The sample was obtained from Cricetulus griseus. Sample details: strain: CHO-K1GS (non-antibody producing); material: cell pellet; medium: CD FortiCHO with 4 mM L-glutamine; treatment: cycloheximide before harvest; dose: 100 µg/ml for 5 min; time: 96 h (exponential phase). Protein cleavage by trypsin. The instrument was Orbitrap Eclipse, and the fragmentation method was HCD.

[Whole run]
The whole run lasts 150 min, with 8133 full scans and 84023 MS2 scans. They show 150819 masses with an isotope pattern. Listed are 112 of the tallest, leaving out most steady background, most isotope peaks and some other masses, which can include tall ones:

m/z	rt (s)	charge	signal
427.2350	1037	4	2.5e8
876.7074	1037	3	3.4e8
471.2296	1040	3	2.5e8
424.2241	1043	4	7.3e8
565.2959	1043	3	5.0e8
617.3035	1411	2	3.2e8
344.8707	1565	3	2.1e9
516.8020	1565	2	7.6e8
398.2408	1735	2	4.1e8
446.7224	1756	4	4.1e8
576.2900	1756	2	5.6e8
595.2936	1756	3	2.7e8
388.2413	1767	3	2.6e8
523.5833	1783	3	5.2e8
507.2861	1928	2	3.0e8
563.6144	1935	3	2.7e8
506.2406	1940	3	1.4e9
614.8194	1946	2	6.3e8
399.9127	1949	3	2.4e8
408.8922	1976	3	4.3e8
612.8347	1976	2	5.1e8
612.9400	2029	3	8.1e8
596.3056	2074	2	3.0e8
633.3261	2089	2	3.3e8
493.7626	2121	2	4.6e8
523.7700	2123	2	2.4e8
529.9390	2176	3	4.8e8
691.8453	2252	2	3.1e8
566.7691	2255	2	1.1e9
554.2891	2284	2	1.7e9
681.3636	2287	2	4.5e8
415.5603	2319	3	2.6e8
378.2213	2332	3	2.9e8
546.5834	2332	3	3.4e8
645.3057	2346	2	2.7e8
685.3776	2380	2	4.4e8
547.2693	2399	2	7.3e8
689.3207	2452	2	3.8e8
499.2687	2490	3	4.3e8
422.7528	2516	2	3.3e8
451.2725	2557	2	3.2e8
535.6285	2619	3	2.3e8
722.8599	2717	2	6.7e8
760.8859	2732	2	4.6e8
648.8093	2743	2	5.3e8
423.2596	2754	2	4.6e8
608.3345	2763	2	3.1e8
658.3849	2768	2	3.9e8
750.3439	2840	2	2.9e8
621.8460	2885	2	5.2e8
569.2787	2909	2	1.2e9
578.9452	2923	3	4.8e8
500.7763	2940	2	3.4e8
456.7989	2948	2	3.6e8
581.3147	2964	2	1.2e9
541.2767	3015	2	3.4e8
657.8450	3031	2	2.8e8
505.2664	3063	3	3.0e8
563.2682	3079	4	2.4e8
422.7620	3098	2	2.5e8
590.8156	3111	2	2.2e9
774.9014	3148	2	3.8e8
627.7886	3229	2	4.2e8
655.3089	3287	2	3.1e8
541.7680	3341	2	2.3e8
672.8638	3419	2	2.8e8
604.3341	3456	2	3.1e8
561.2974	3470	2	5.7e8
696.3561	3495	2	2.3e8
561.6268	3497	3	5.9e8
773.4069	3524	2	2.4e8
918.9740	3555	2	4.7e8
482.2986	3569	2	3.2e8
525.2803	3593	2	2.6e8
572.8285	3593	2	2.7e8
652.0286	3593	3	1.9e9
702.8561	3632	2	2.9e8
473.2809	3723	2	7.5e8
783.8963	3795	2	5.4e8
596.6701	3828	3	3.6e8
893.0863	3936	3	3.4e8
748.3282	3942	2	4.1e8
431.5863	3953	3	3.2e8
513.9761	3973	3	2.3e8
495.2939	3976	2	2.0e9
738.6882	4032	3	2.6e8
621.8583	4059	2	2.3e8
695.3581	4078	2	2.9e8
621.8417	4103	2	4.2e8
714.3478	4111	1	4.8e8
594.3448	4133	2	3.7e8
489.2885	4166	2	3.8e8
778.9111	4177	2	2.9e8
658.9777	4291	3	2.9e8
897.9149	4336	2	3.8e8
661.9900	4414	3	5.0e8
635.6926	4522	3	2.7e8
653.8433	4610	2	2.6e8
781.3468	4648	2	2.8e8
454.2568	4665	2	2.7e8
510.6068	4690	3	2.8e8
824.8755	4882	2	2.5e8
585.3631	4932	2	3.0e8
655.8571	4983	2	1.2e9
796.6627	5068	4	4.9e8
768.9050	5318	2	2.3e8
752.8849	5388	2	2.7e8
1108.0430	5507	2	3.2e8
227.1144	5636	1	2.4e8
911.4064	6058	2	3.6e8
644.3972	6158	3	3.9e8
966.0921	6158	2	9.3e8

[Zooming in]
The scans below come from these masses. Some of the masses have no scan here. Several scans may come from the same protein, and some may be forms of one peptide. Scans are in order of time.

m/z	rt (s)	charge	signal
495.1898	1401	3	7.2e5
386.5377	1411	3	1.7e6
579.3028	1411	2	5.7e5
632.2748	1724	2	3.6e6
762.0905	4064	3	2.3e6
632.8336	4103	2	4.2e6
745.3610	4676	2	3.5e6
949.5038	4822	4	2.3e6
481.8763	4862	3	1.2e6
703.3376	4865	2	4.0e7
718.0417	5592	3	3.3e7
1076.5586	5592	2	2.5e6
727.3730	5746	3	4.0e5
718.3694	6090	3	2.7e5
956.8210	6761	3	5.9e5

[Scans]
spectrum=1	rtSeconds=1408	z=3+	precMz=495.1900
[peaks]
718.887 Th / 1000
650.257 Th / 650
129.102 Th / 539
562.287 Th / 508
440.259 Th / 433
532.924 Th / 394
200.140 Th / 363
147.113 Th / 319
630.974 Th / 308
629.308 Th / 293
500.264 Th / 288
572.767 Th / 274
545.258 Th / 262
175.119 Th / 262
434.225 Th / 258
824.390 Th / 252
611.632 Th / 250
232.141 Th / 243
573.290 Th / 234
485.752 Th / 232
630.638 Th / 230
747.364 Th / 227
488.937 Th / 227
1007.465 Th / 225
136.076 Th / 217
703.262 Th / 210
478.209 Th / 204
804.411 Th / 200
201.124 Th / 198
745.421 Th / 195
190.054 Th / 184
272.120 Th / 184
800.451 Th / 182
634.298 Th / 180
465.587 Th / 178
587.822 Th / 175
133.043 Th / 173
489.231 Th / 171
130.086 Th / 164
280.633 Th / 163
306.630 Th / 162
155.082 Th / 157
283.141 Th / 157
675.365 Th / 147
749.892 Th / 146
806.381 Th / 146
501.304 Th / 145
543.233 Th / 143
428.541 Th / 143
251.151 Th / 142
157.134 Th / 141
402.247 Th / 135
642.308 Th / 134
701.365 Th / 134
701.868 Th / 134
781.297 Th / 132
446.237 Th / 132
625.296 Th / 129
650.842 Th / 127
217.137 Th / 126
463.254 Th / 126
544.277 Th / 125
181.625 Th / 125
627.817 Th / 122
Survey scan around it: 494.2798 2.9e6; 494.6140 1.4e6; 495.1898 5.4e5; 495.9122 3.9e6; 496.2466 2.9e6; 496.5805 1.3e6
Matched peaks: 175.119 (y1 +R), 232.141 (y2 +G), 478.209 (y4 +MD), 650.257 (y6 +GD), 781.297 (y7 +M), 543.233 (b4), 272.120 (b4++), 703.262 (b5 +C[Carbamidomethyl]), 133.043 (C(cam) immonium), 136.076 (Y immonium)
Best match: HYQNC[Carbamidomethyl]MGDMDGR [0.99]

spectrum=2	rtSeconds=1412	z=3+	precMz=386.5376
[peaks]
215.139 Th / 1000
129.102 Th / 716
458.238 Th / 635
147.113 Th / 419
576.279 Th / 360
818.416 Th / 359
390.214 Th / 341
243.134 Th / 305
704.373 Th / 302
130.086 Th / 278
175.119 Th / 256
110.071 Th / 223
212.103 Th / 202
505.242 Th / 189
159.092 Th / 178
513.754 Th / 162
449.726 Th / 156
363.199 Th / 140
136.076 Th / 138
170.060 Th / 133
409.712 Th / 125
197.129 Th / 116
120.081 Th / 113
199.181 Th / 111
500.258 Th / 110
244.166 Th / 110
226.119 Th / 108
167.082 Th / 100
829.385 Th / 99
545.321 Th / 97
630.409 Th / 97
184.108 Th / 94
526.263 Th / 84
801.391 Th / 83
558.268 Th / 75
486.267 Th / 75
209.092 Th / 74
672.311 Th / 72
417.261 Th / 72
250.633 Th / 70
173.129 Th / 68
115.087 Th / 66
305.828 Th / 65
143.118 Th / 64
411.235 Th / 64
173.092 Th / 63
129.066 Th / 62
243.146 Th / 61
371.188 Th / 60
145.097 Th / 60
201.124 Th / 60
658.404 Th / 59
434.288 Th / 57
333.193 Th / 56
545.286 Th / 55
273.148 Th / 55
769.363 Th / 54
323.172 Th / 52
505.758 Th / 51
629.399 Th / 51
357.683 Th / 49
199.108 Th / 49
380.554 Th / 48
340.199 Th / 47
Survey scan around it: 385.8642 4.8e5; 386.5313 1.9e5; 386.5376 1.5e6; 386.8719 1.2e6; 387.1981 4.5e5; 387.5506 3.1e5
Matched peaks: 147.113 (y1 +K), 333.193 (y2 +W), 390.214 (y3 +G), 505.242 (y4 +D), 576.279 (y5 +A), 704.373 (y6 +K), 818.416 (y7 +N), 409.712 (y7++), 458.238 (y8++ +P), 305.828 (y8+++), 243.134 (b2 +LE), 129.102 (y1-H2O), 130.086 (y1-NH3), 558.268 (y5-H2O), 801.391 (y7-NH3), 449.726 (y8-NH3++), 513.754 (y9-H2O++), 215.139 (a2), 184.108 (int PN-CO), 212.103 (int PN), 243.146 (int NK), 340.199 (int PNK), 411.235 (int PNKA), 526.263 (int PNKAD), 159.092 (W immonium)
Best match: LEPNKADGWK [0.99]

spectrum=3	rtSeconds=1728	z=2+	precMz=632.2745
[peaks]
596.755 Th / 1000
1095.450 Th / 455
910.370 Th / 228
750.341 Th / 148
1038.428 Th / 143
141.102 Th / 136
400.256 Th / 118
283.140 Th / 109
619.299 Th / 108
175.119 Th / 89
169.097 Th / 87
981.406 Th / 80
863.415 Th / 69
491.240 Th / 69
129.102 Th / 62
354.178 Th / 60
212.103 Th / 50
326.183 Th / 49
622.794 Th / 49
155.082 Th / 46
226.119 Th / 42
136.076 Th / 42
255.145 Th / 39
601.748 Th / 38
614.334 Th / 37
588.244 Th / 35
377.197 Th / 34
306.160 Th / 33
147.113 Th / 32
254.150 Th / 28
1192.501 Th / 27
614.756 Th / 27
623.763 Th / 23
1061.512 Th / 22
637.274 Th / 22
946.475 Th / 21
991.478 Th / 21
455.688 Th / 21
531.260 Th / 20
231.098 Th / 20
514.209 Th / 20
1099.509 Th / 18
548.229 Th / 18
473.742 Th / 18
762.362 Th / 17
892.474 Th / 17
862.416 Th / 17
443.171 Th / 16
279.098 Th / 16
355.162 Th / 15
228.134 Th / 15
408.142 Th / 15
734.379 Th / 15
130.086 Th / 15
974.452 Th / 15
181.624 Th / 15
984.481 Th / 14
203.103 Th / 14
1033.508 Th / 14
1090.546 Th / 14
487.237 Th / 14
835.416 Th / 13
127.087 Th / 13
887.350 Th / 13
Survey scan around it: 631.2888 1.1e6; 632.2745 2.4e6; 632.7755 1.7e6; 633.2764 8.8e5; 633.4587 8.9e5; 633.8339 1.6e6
Matched peaks: 175.119 (y1 +R), 306.160 (y2 +M), 377.197 (y3 +A), 491.240 (y4 +N), 619.299 (y5 +Q), 750.341 (y6 +M), 910.370 (y7 +C[Carbamidomethyl]), 455.688 (y7++), 981.406 (y8 +A), 1038.428 (y9 +G), 1095.450 (y10 +G), 548.229 (y10++), 1192.501 (y11 +P), 596.755 (y11++), 169.097 (b2 +AP), 226.119 (b3 +G), 283.140 (b4 +G), 354.178 (b5 +A), 514.209 (b6 +C[Carbamidomethyl]), 887.350 (b9 +MQN), 588.244 (y11-NH3++), 141.102 (a2), 255.145 (a4), 326.183 (a5), 623.763 (prec-NH3++), 127.087 (int PG-CO), 155.082 (int PG), 212.103 (int PGG), 443.171 (int PGGAC[Carbamidomethyl])
Best match: APGGAC[Carbamidomethyl]MQNAMR [0.99]

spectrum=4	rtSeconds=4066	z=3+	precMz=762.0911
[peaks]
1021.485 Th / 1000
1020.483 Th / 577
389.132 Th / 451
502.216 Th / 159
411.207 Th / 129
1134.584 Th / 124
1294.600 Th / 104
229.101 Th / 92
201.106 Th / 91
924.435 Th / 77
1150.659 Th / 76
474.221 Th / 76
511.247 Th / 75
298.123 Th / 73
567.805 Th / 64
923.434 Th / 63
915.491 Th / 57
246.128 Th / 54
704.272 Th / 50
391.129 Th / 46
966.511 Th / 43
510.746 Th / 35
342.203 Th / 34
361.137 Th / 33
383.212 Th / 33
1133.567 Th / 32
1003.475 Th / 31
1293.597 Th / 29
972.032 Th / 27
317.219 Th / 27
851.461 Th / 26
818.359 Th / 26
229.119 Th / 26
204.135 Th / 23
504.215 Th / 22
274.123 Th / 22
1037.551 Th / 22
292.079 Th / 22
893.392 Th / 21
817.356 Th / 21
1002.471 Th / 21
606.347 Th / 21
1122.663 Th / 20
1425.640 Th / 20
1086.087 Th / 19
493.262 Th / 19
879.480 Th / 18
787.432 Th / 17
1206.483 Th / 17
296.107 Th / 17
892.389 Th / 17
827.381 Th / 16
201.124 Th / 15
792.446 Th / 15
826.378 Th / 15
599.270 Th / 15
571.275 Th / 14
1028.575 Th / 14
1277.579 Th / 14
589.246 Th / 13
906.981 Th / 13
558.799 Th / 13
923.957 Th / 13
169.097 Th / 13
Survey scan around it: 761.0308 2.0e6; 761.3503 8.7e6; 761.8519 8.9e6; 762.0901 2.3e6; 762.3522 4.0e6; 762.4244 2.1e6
Matched peaks: 493.262 (y5), 606.347 (y6 +L), 792.446 (y8 +SV), 879.480 (y9 +S), 966.511 (y10 +S), 1037.551 (y11 +A), 567.805 (y12++ +P), 787.432 (y16++), 851.461 (y17++ +Q), 915.491 (y18++ +Q), 972.032 (y19++ +L), 1028.575 (y20++ +L), 1086.087 (y21++ +D), 229.119 (b2 +LD), 342.203 (b3 +L), 1150.659 (b10), 558.799 (y12-H2O++), 906.981 (y18-NH3++), 201.124 (a2), 1122.663 (a10)
Best match: LDLLQQRPSVPASSSVLGTTSK [0.99]

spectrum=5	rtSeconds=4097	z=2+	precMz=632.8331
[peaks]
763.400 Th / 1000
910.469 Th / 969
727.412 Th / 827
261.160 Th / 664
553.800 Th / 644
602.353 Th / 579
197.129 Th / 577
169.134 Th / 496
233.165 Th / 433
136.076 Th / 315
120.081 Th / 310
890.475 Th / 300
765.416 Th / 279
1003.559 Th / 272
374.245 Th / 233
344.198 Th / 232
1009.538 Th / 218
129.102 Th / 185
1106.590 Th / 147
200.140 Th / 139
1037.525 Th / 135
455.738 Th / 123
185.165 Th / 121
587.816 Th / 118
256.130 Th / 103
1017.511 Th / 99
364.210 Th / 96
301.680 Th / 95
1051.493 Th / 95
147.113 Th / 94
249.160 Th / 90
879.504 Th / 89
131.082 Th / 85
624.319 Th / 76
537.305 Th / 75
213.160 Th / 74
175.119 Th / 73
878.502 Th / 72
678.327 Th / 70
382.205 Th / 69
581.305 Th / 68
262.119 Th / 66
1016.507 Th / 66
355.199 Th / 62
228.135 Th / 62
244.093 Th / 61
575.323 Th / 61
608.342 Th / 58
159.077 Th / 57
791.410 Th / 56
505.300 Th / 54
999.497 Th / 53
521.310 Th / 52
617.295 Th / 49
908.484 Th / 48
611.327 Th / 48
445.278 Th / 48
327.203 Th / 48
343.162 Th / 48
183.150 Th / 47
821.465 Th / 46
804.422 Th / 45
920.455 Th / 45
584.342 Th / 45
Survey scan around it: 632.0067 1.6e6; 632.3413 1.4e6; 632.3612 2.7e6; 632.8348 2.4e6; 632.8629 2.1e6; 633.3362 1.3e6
Matched peaks: 147.113 (y1 +K), 537.305 (y5), 763.400 (y7 +PE), 382.205 (y7++), 910.469 (y8 +F), 455.738 (y8++), 1009.538 (y9 +V), 1106.590 (y10 +P), 553.800 (y10++), 159.077 (b2 +SA), 256.130 (b3 +P), 355.199 (b4 +V), 129.102 (y1-H2O), 581.305 (b6-H2O), 131.082 (a2), 228.135 (a3), 327.203 (a4), 624.319 (prec-NH3++), 344.198 (int PVF), 617.295 (int PESFGV), 120.081 (F immonium)
Best match: SAPVFPESFGVK [0.99]
Another precursor seems to contribute: IFLYPNAGQLK (2+), giving 261.160 (b2), 374.245 (b3), 445.278 (y4), 727.412 (y7), 890.475 (y8), 1003.559 (y9)

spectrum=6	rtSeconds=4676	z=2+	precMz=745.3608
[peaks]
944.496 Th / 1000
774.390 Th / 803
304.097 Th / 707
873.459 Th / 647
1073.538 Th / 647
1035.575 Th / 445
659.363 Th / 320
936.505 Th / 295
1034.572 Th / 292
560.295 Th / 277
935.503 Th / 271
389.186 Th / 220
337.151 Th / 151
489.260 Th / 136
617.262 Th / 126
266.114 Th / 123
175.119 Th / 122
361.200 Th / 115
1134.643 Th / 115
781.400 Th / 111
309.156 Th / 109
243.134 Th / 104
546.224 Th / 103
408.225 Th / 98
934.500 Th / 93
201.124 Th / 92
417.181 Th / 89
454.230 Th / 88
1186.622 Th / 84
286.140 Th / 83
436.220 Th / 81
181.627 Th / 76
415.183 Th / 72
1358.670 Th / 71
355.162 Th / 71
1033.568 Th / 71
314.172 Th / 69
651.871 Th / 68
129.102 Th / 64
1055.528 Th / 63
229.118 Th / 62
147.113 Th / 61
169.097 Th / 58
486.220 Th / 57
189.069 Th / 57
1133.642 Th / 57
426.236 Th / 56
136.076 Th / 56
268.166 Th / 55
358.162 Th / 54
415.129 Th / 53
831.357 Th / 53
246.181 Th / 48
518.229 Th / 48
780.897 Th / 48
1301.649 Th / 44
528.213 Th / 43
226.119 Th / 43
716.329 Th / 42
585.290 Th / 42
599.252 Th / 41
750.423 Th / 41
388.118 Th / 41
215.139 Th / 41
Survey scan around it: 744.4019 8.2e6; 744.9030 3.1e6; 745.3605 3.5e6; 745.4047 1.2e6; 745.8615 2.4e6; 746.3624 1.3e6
Matched peaks: 175.119 (y1 +R), 361.200 (y2 +W), 489.260 (y3 +Q), 560.295 (y4 +A), 659.363 (y5 +V), 774.390 (y6 +D), 873.459 (y7 +V), 944.496 (y8 +A), 1073.538 (y9 +E), 1186.622 (y10 +L), 1301.649 (y11 +D), 1358.670 (y12 +G), 189.069 (b2 +MG), 304.097 (b3 +D), 417.181 (b4 +L), 546.224 (b5 +E), 617.262 (b6 +A), 716.329 (b7 +V), 831.357 (b8 +D), 1055.528 (y9-H2O), 528.213 (b5-H2O), 599.252 (b6-H2O), 389.186 (a4), 518.229 (a5), 201.124 (int DL-CO), 215.139 (int LE-CO), 229.118 (int DL), 243.134 (int LE), 286.140 (int GDL), 314.172 (int LEA), 358.162 (int DLE), 415.183 (int GDLE)
Best match: MGDLEAVDVAQWR [0.99]

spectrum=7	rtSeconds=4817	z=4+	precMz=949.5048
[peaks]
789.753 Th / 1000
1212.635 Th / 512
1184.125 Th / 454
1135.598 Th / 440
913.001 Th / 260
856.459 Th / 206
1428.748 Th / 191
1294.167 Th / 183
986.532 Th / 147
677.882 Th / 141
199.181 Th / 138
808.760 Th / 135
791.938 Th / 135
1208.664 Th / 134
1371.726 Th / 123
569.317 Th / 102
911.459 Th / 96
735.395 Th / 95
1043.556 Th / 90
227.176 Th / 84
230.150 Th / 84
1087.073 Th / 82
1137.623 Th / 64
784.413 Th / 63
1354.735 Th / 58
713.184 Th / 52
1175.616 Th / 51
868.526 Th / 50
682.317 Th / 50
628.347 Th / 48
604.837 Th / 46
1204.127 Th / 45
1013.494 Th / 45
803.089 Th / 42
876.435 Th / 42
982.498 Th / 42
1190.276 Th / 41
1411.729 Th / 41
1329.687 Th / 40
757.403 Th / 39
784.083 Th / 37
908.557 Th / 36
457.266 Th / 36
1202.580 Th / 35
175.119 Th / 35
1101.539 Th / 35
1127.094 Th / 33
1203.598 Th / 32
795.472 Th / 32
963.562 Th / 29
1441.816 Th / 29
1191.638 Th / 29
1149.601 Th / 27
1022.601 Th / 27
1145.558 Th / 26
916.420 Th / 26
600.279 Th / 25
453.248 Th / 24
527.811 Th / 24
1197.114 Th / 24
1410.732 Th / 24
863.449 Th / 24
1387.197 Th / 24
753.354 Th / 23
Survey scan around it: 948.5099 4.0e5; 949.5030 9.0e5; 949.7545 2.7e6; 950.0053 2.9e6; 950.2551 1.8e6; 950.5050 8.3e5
Matched peaks: no assignments
Best match: no peptide assigned

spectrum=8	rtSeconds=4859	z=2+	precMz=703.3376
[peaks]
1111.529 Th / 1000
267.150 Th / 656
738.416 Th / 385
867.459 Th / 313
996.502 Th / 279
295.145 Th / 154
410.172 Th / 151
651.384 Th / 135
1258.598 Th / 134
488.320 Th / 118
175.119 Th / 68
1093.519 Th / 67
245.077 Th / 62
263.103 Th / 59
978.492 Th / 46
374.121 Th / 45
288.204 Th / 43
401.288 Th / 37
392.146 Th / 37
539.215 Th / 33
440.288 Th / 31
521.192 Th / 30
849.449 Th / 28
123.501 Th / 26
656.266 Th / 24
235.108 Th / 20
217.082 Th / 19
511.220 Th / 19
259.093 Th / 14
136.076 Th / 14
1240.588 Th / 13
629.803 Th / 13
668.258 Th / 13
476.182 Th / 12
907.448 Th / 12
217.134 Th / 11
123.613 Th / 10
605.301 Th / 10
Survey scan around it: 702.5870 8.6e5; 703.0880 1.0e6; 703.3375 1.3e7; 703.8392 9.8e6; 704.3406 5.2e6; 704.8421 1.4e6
Matched peaks: 175.119 (y1 +R), 288.204 (y2 +L), 401.288 (y3 +L), 488.320 (y4 +S), 651.384 (y5 +Y), 738.416 (y6 +S), 867.459 (y7 +E), 996.502 (y8 +E), 1111.529 (y9 +D), 1258.598 (y10 +F), 629.803 (y10++), 295.145 (b2 +FF), 410.172 (b3 +D), 539.215 (b4 +E), 668.258 (b5 +E), 849.449 (y7-H2O), 978.492 (y8-H2O), 1093.519 (y9-H2O), 1240.588 (y10-H2O), 267.150 (a2), 511.220 (a4), 217.082 (int ES), 235.108 (int FD-CO), 245.077 (int DE), 259.093 (int EE), 263.103 (int FD), 374.121 (int DEE), 392.146 (int FDE), 521.192 (int FDEE), 136.076 (Y immonium)
Best match: FFDEESYSLLR [0.99]

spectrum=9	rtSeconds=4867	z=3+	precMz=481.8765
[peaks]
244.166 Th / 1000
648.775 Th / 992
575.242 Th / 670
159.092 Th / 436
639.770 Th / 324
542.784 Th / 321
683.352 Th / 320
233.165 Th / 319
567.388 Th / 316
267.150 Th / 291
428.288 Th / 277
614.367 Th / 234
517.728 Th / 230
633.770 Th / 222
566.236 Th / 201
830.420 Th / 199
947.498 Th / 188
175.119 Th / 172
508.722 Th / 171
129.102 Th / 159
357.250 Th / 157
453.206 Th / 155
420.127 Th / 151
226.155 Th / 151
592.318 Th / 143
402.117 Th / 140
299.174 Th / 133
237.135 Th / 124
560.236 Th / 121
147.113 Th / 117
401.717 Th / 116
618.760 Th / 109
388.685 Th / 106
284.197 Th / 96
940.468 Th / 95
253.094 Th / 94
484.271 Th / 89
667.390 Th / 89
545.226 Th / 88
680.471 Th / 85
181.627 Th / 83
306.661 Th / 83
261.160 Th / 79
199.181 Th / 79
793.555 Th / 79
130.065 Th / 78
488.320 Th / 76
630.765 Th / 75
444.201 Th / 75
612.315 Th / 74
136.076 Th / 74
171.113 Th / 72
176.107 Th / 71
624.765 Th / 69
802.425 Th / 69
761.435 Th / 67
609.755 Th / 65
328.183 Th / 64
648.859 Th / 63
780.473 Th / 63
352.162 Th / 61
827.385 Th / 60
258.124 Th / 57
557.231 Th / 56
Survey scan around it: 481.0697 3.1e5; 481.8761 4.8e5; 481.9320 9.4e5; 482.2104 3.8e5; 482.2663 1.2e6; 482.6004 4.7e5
Against scan 8, the neutral mass is about 37.95 Da heavier. Recurring here: that scan's y1 and y4. Shifted by that mass, divided by the ion's charge: that scan's y10++ to 648.775.
Matched peaks: 175.119 (y1 +R), 488.320 (y4 +SLL), 453.206 (y7++ +E[Cation:Ca]SY), 517.728 (y8++ +E), 575.242 (y9++ +D), 648.775 (y10++ +F), 444.201 (y7-H2O++), 508.722 (y8-H2O++), 566.236 (y9-H2O++), 639.770 (y10-H2O++), 267.150 (a2), 136.076 (Y immonium)
Best match: FFDEESYSLLR, carrying a calcium ion in place of two protons (+37.947 Da) at an undetermined site [0.90]

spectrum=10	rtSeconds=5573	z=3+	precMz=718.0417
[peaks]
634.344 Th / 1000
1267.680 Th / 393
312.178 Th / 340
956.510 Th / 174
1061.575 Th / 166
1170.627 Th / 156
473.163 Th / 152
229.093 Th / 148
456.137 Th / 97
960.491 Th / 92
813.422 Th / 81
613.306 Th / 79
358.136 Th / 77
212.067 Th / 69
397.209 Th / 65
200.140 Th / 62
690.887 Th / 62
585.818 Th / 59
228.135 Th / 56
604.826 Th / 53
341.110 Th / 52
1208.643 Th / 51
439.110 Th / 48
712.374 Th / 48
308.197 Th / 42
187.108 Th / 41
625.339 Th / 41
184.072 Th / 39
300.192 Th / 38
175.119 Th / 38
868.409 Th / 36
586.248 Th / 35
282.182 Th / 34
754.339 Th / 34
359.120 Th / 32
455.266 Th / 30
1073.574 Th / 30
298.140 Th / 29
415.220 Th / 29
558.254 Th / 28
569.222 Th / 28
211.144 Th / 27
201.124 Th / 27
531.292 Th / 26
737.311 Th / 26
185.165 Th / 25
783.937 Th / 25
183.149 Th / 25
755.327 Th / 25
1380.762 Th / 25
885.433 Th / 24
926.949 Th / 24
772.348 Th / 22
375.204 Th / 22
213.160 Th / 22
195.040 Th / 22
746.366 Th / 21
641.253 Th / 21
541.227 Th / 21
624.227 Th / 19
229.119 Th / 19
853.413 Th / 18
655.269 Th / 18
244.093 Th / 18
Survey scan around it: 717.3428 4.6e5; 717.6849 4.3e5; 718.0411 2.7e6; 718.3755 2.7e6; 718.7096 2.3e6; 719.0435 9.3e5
Matched peaks: 175.119 (y1 +R), 312.178 (y2 +H), 613.306 (y5 +SVD), 712.374 (y6 +V), 813.422 (y7 +T), 960.491 (y8 +F), 1073.574 (y9 +L), 1170.627 (y10 +P), 585.818 (y10++), 1267.680 (y11 +P), 634.344 (y11++), 1380.762 (y12 +I), 690.887 (y12++), 783.937 (y14++ +SV), 229.093 (b2 +NN), 358.136 (b3 +E), 473.163 (b4 +D), 586.248 (b5 +I), 772.348 (b7 +SV), 885.433 (b8 +I), 625.339 (y11-H2O++), 212.067 (b2-NH3), 341.110 (b3-NH3), 456.137 (b4-NH3), 569.222 (b5-NH3), 655.269 (b6-H2O), 754.339 (b7-H2O), 755.327 (b7-NH3), 868.409 (b8-NH3), 558.254 (a5), 183.149 (int IP-CO), 185.165 (int VI-CO), 187.108 (int SV), 201.124 (int IS), 211.144 (int IP), 213.160 (int VI), 229.119 (int DI), 244.093 (int NE), 282.182 (int ISV-H2O), 300.192 (int ISV), 308.197 (int IPP), 359.120 (int NED), 415.220 (int DISV), 455.266 (int PPLF)
Best match: NNEDISVIPPLFTVSVDHR [0.99]

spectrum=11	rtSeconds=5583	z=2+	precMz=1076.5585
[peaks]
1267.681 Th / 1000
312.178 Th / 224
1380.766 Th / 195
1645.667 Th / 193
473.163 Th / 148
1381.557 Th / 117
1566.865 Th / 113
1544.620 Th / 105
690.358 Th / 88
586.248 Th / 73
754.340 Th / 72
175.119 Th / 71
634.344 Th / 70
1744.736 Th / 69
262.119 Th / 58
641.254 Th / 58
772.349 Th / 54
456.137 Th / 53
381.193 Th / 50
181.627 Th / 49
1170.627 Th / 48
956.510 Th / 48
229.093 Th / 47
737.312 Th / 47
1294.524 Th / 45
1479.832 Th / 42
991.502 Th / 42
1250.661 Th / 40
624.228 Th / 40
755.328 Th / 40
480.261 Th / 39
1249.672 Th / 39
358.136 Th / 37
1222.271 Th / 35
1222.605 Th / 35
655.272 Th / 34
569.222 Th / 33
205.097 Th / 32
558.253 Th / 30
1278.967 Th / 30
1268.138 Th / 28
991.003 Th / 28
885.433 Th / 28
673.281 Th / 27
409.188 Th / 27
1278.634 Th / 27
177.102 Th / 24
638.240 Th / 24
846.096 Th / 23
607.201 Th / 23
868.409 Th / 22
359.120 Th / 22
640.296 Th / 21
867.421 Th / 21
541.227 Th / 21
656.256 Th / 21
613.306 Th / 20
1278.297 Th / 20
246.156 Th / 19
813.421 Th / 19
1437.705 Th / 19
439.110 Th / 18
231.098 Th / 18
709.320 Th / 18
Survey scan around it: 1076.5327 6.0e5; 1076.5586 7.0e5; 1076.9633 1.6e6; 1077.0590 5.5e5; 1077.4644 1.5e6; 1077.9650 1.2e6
The same neutral mass as scan 10, at another charge and at about the same time. Recurring here: scan 10's y1, y2, y5, y7, y10, y11, y11++ and y12.
Matched peaks: 175.119 (y1 +R), 312.178 (y2 +H), 613.306 (y5 +SVD), 813.421 (y7 +TV), 1170.627 (y10 +PLF), 1267.681 (y11 +P), 634.344 (y11++), 1380.766 (y12 +I), 1479.832 (y13 +V), 1566.865 (y14 +S), 229.093 (b2 +NN), 358.136 (b3 +E), 473.163 (b4 +D), 586.248 (b5 +I), 673.281 (b6 +S), 772.349 (b7 +V), 885.433 (b8 +I), 1249.672 (y11-H2O), 1250.661 (y11-NH3), 456.137 (b4-NH3), 569.222 (b5-NH3), 655.272 (b6-H2O), 656.256 (b6-NH3), 754.340 (b7-H2O), 755.328 (b7-NH3), 867.421 (b8-H2O), 868.409 (b8-NH3), 558.253 (a5), 359.120 (int NED)
Best match: NNEDISVIPPLFTVSVDHR [0.99]

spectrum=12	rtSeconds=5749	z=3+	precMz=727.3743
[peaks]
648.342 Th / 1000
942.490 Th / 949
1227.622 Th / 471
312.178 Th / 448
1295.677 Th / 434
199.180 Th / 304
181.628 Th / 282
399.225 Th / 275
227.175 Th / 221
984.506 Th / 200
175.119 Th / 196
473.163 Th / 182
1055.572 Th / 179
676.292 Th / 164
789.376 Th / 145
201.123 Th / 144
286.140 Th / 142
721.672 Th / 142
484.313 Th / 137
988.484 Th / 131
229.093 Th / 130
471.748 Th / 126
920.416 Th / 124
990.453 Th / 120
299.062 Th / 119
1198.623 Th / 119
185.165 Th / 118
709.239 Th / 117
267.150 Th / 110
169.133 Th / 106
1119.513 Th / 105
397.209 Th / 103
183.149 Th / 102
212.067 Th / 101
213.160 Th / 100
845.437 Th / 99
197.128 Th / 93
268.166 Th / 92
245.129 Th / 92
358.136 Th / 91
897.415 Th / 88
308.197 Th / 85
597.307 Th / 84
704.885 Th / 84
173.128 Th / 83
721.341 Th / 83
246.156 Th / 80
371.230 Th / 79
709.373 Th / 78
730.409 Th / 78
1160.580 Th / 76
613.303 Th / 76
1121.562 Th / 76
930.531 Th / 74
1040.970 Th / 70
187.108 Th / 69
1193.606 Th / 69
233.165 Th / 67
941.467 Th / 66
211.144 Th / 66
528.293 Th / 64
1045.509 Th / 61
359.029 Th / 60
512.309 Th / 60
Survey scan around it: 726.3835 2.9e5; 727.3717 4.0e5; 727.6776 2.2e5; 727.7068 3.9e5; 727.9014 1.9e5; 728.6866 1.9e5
Relative to scan 10, this peptide measures about 28.00 Da heavier. The peaks in common include scan 10's b2, b3, b4, y1, y2 and y5. Moved by the same mass, divided by the ion's charge: that scan's y8 to 988.484, y10 to 1198.623, y11 to 1295.677, y11++ to 648.342, y12++ to 704.885.
Matched peaks: 175.119 (y1 +R), 312.178 (y2 +H), 613.303 (y5 +SVD), 988.484 (y8 +FT[Formyl]V), 1198.623 (y10 +PL), 1295.677 (y11 +P), 648.342 (y11++), 704.885 (y12++ +I), 229.093 (b2 +NN), 358.136 (b3 +E), 473.163 (b4 +D), 212.067 (b2-NH3), 308.197 (int IPP)
Best match: NNEDISVIPPLFT[Formyl]VSVDHR [0.80] / NNEDISVIPPLFTVS[Formyl]VDHR [0.05] / none of these [0.15]
These differ only in where the modification sits.

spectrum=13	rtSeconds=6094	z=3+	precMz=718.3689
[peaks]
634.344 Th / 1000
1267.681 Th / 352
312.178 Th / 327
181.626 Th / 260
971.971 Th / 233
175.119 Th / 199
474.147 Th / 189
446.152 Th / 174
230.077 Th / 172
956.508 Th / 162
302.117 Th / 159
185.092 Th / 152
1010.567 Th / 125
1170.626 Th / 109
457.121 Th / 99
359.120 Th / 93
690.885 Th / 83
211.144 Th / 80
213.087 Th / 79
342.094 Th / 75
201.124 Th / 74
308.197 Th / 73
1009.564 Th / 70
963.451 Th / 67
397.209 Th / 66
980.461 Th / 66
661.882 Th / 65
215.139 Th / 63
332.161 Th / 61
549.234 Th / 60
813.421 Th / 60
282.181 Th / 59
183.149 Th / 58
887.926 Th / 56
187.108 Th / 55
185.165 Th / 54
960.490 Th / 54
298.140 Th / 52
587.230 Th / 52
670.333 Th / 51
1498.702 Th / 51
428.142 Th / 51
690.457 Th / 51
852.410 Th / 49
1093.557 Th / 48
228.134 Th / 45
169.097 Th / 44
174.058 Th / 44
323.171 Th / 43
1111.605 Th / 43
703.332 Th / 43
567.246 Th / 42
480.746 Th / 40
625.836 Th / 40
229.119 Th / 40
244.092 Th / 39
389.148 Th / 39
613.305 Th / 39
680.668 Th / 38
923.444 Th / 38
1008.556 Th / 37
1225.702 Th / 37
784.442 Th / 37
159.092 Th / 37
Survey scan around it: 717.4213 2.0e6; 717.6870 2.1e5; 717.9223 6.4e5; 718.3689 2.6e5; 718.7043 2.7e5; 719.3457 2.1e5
Against scan 10, the neutral mass is about 0.98 Da heavier. Shared peaks include that scan's y2, y5, y7, y8, y10, y11, y11++ and y12++. Moved by the same mass: that scan's b2 to 230.077, b3 to 359.120, b4 to 474.147, b5 to 587.230.
Matched peaks: 175.119 (y1 +R), 312.178 (y2 +H), 613.305 (y5 +SVD), 813.421 (y7 +TV), 960.490 (y8 +F), 480.746 (y8++), 1170.626 (y10 +PL), 1267.681 (y11 +P), 634.344 (y11++), 690.885 (y12++ +I), 230.077 (b2 +NN[Deamidated]), 359.120 (b3 +E), 474.147 (b4 +D), 587.230 (b5 +I), 625.836 (y11-NH3++), 342.094 (b3-NH3), 457.121 (b4-NH3), 446.152 (a4), 169.097 (int SV-H2O), 183.149 (int IP-CO), 187.108 (int SV), 201.124 (int IS), 211.144 (int IP), 229.119 (int DI), 308.197 (int IPP)
Best match: NN[Deamidated]EDISVIPPLFTVSVDHR [0.80] / N[Deamidated]NEDISVIPPLFTVSVDHR [0.20]
These differ only in where the modification sits.

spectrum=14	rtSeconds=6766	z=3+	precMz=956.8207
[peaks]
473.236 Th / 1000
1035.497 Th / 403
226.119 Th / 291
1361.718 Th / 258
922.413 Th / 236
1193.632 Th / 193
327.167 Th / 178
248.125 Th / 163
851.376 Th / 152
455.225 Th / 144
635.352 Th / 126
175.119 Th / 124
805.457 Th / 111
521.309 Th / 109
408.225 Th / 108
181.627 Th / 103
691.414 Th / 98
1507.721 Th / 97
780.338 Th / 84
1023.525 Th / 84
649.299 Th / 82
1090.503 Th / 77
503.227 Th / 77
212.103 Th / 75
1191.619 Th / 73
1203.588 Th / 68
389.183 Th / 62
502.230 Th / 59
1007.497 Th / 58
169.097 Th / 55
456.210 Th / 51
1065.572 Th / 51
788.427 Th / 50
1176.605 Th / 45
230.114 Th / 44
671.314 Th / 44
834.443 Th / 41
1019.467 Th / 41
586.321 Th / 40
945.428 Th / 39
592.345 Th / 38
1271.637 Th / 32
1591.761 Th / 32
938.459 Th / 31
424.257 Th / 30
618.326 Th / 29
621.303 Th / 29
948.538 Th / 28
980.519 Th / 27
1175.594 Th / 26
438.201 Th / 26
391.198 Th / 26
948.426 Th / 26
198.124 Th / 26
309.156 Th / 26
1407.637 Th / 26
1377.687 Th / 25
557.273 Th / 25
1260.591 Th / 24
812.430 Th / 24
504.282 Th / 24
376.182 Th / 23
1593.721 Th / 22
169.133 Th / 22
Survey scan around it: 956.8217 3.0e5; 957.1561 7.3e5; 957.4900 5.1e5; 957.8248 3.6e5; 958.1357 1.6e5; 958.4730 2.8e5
Matched peaks: no assignments
Best match: none found

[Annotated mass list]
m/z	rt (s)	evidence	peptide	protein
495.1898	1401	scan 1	HYQNC[Carbamidomethyl]MGDMDGR	ADP-ribosylhydrolase ARH1 (A0A061I5M8)
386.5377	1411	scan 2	LEPNKADGWK	ADP-ribosylhydrolase ARH1 (A0A061I5M8)
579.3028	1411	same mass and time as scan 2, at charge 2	LEPNKADGWK	ADP-ribosylhydrolase ARH1 (A0A061I5M8)
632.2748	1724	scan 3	APGGAC[Carbamidomethyl]MQNAMR	ADP-ribosylhydrolase ARH1 (A0A061I5M8)
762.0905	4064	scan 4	LDLLQQRPSVPASSSVLGTTSK	Cbl
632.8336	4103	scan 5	SAPVFPESFGVK	ADP-ribosylhydrolase ARH1 (A0A061I5M8)
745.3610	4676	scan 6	MGDLEAVDVAQWR	ADP-ribosylhydrolase ARH1 (A0A061I5M8)
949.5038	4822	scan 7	unassigned	-
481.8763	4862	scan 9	FFDEESYSLLR, carrying a calcium ion in place of two protons (+37.947 Da) at an undetermined site	Translocon-associated protein subunit delta (G3HSW8)
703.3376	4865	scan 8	FFDEESYSLLR	Translocon-associated protein subunit delta (G3HSW8)
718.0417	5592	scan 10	NNEDISVIPPLFTVSVDHR	Translocon-associated protein subunit delta (G3HSW8)
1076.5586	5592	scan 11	NNEDISVIPPLFTVSVDHR	Translocon-associated protein subunit delta (G3HSW8)
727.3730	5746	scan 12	NNEDISVIPPLFT[Formyl]VSVDHR (site uncertain)	Translocon-associated protein subunit delta (G3HSW8)
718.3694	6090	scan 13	NN[Deamidated]EDISVIPPLFTVSVDHR (site uncertain)	Translocon-associated protein subunit delta (G3HSW8)
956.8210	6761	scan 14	unassigned	-

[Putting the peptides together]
- Scans 1, 2, 3, 5 and 6: 5 peptides of ADP-ribosylhydrolase ARH1 (H671_4g13178, A0A061I5M8). These scans cover residues 45-57, 91-124 and 246-257 of its 797 residues.
- Scans 8, 9, 10, 11, 12 and 13: 2 peptides of Translocon-associated protein subunit delta (I79_013967, G3HSW8). These scans cover residues 166-176 and 181-199 of its 233 residues.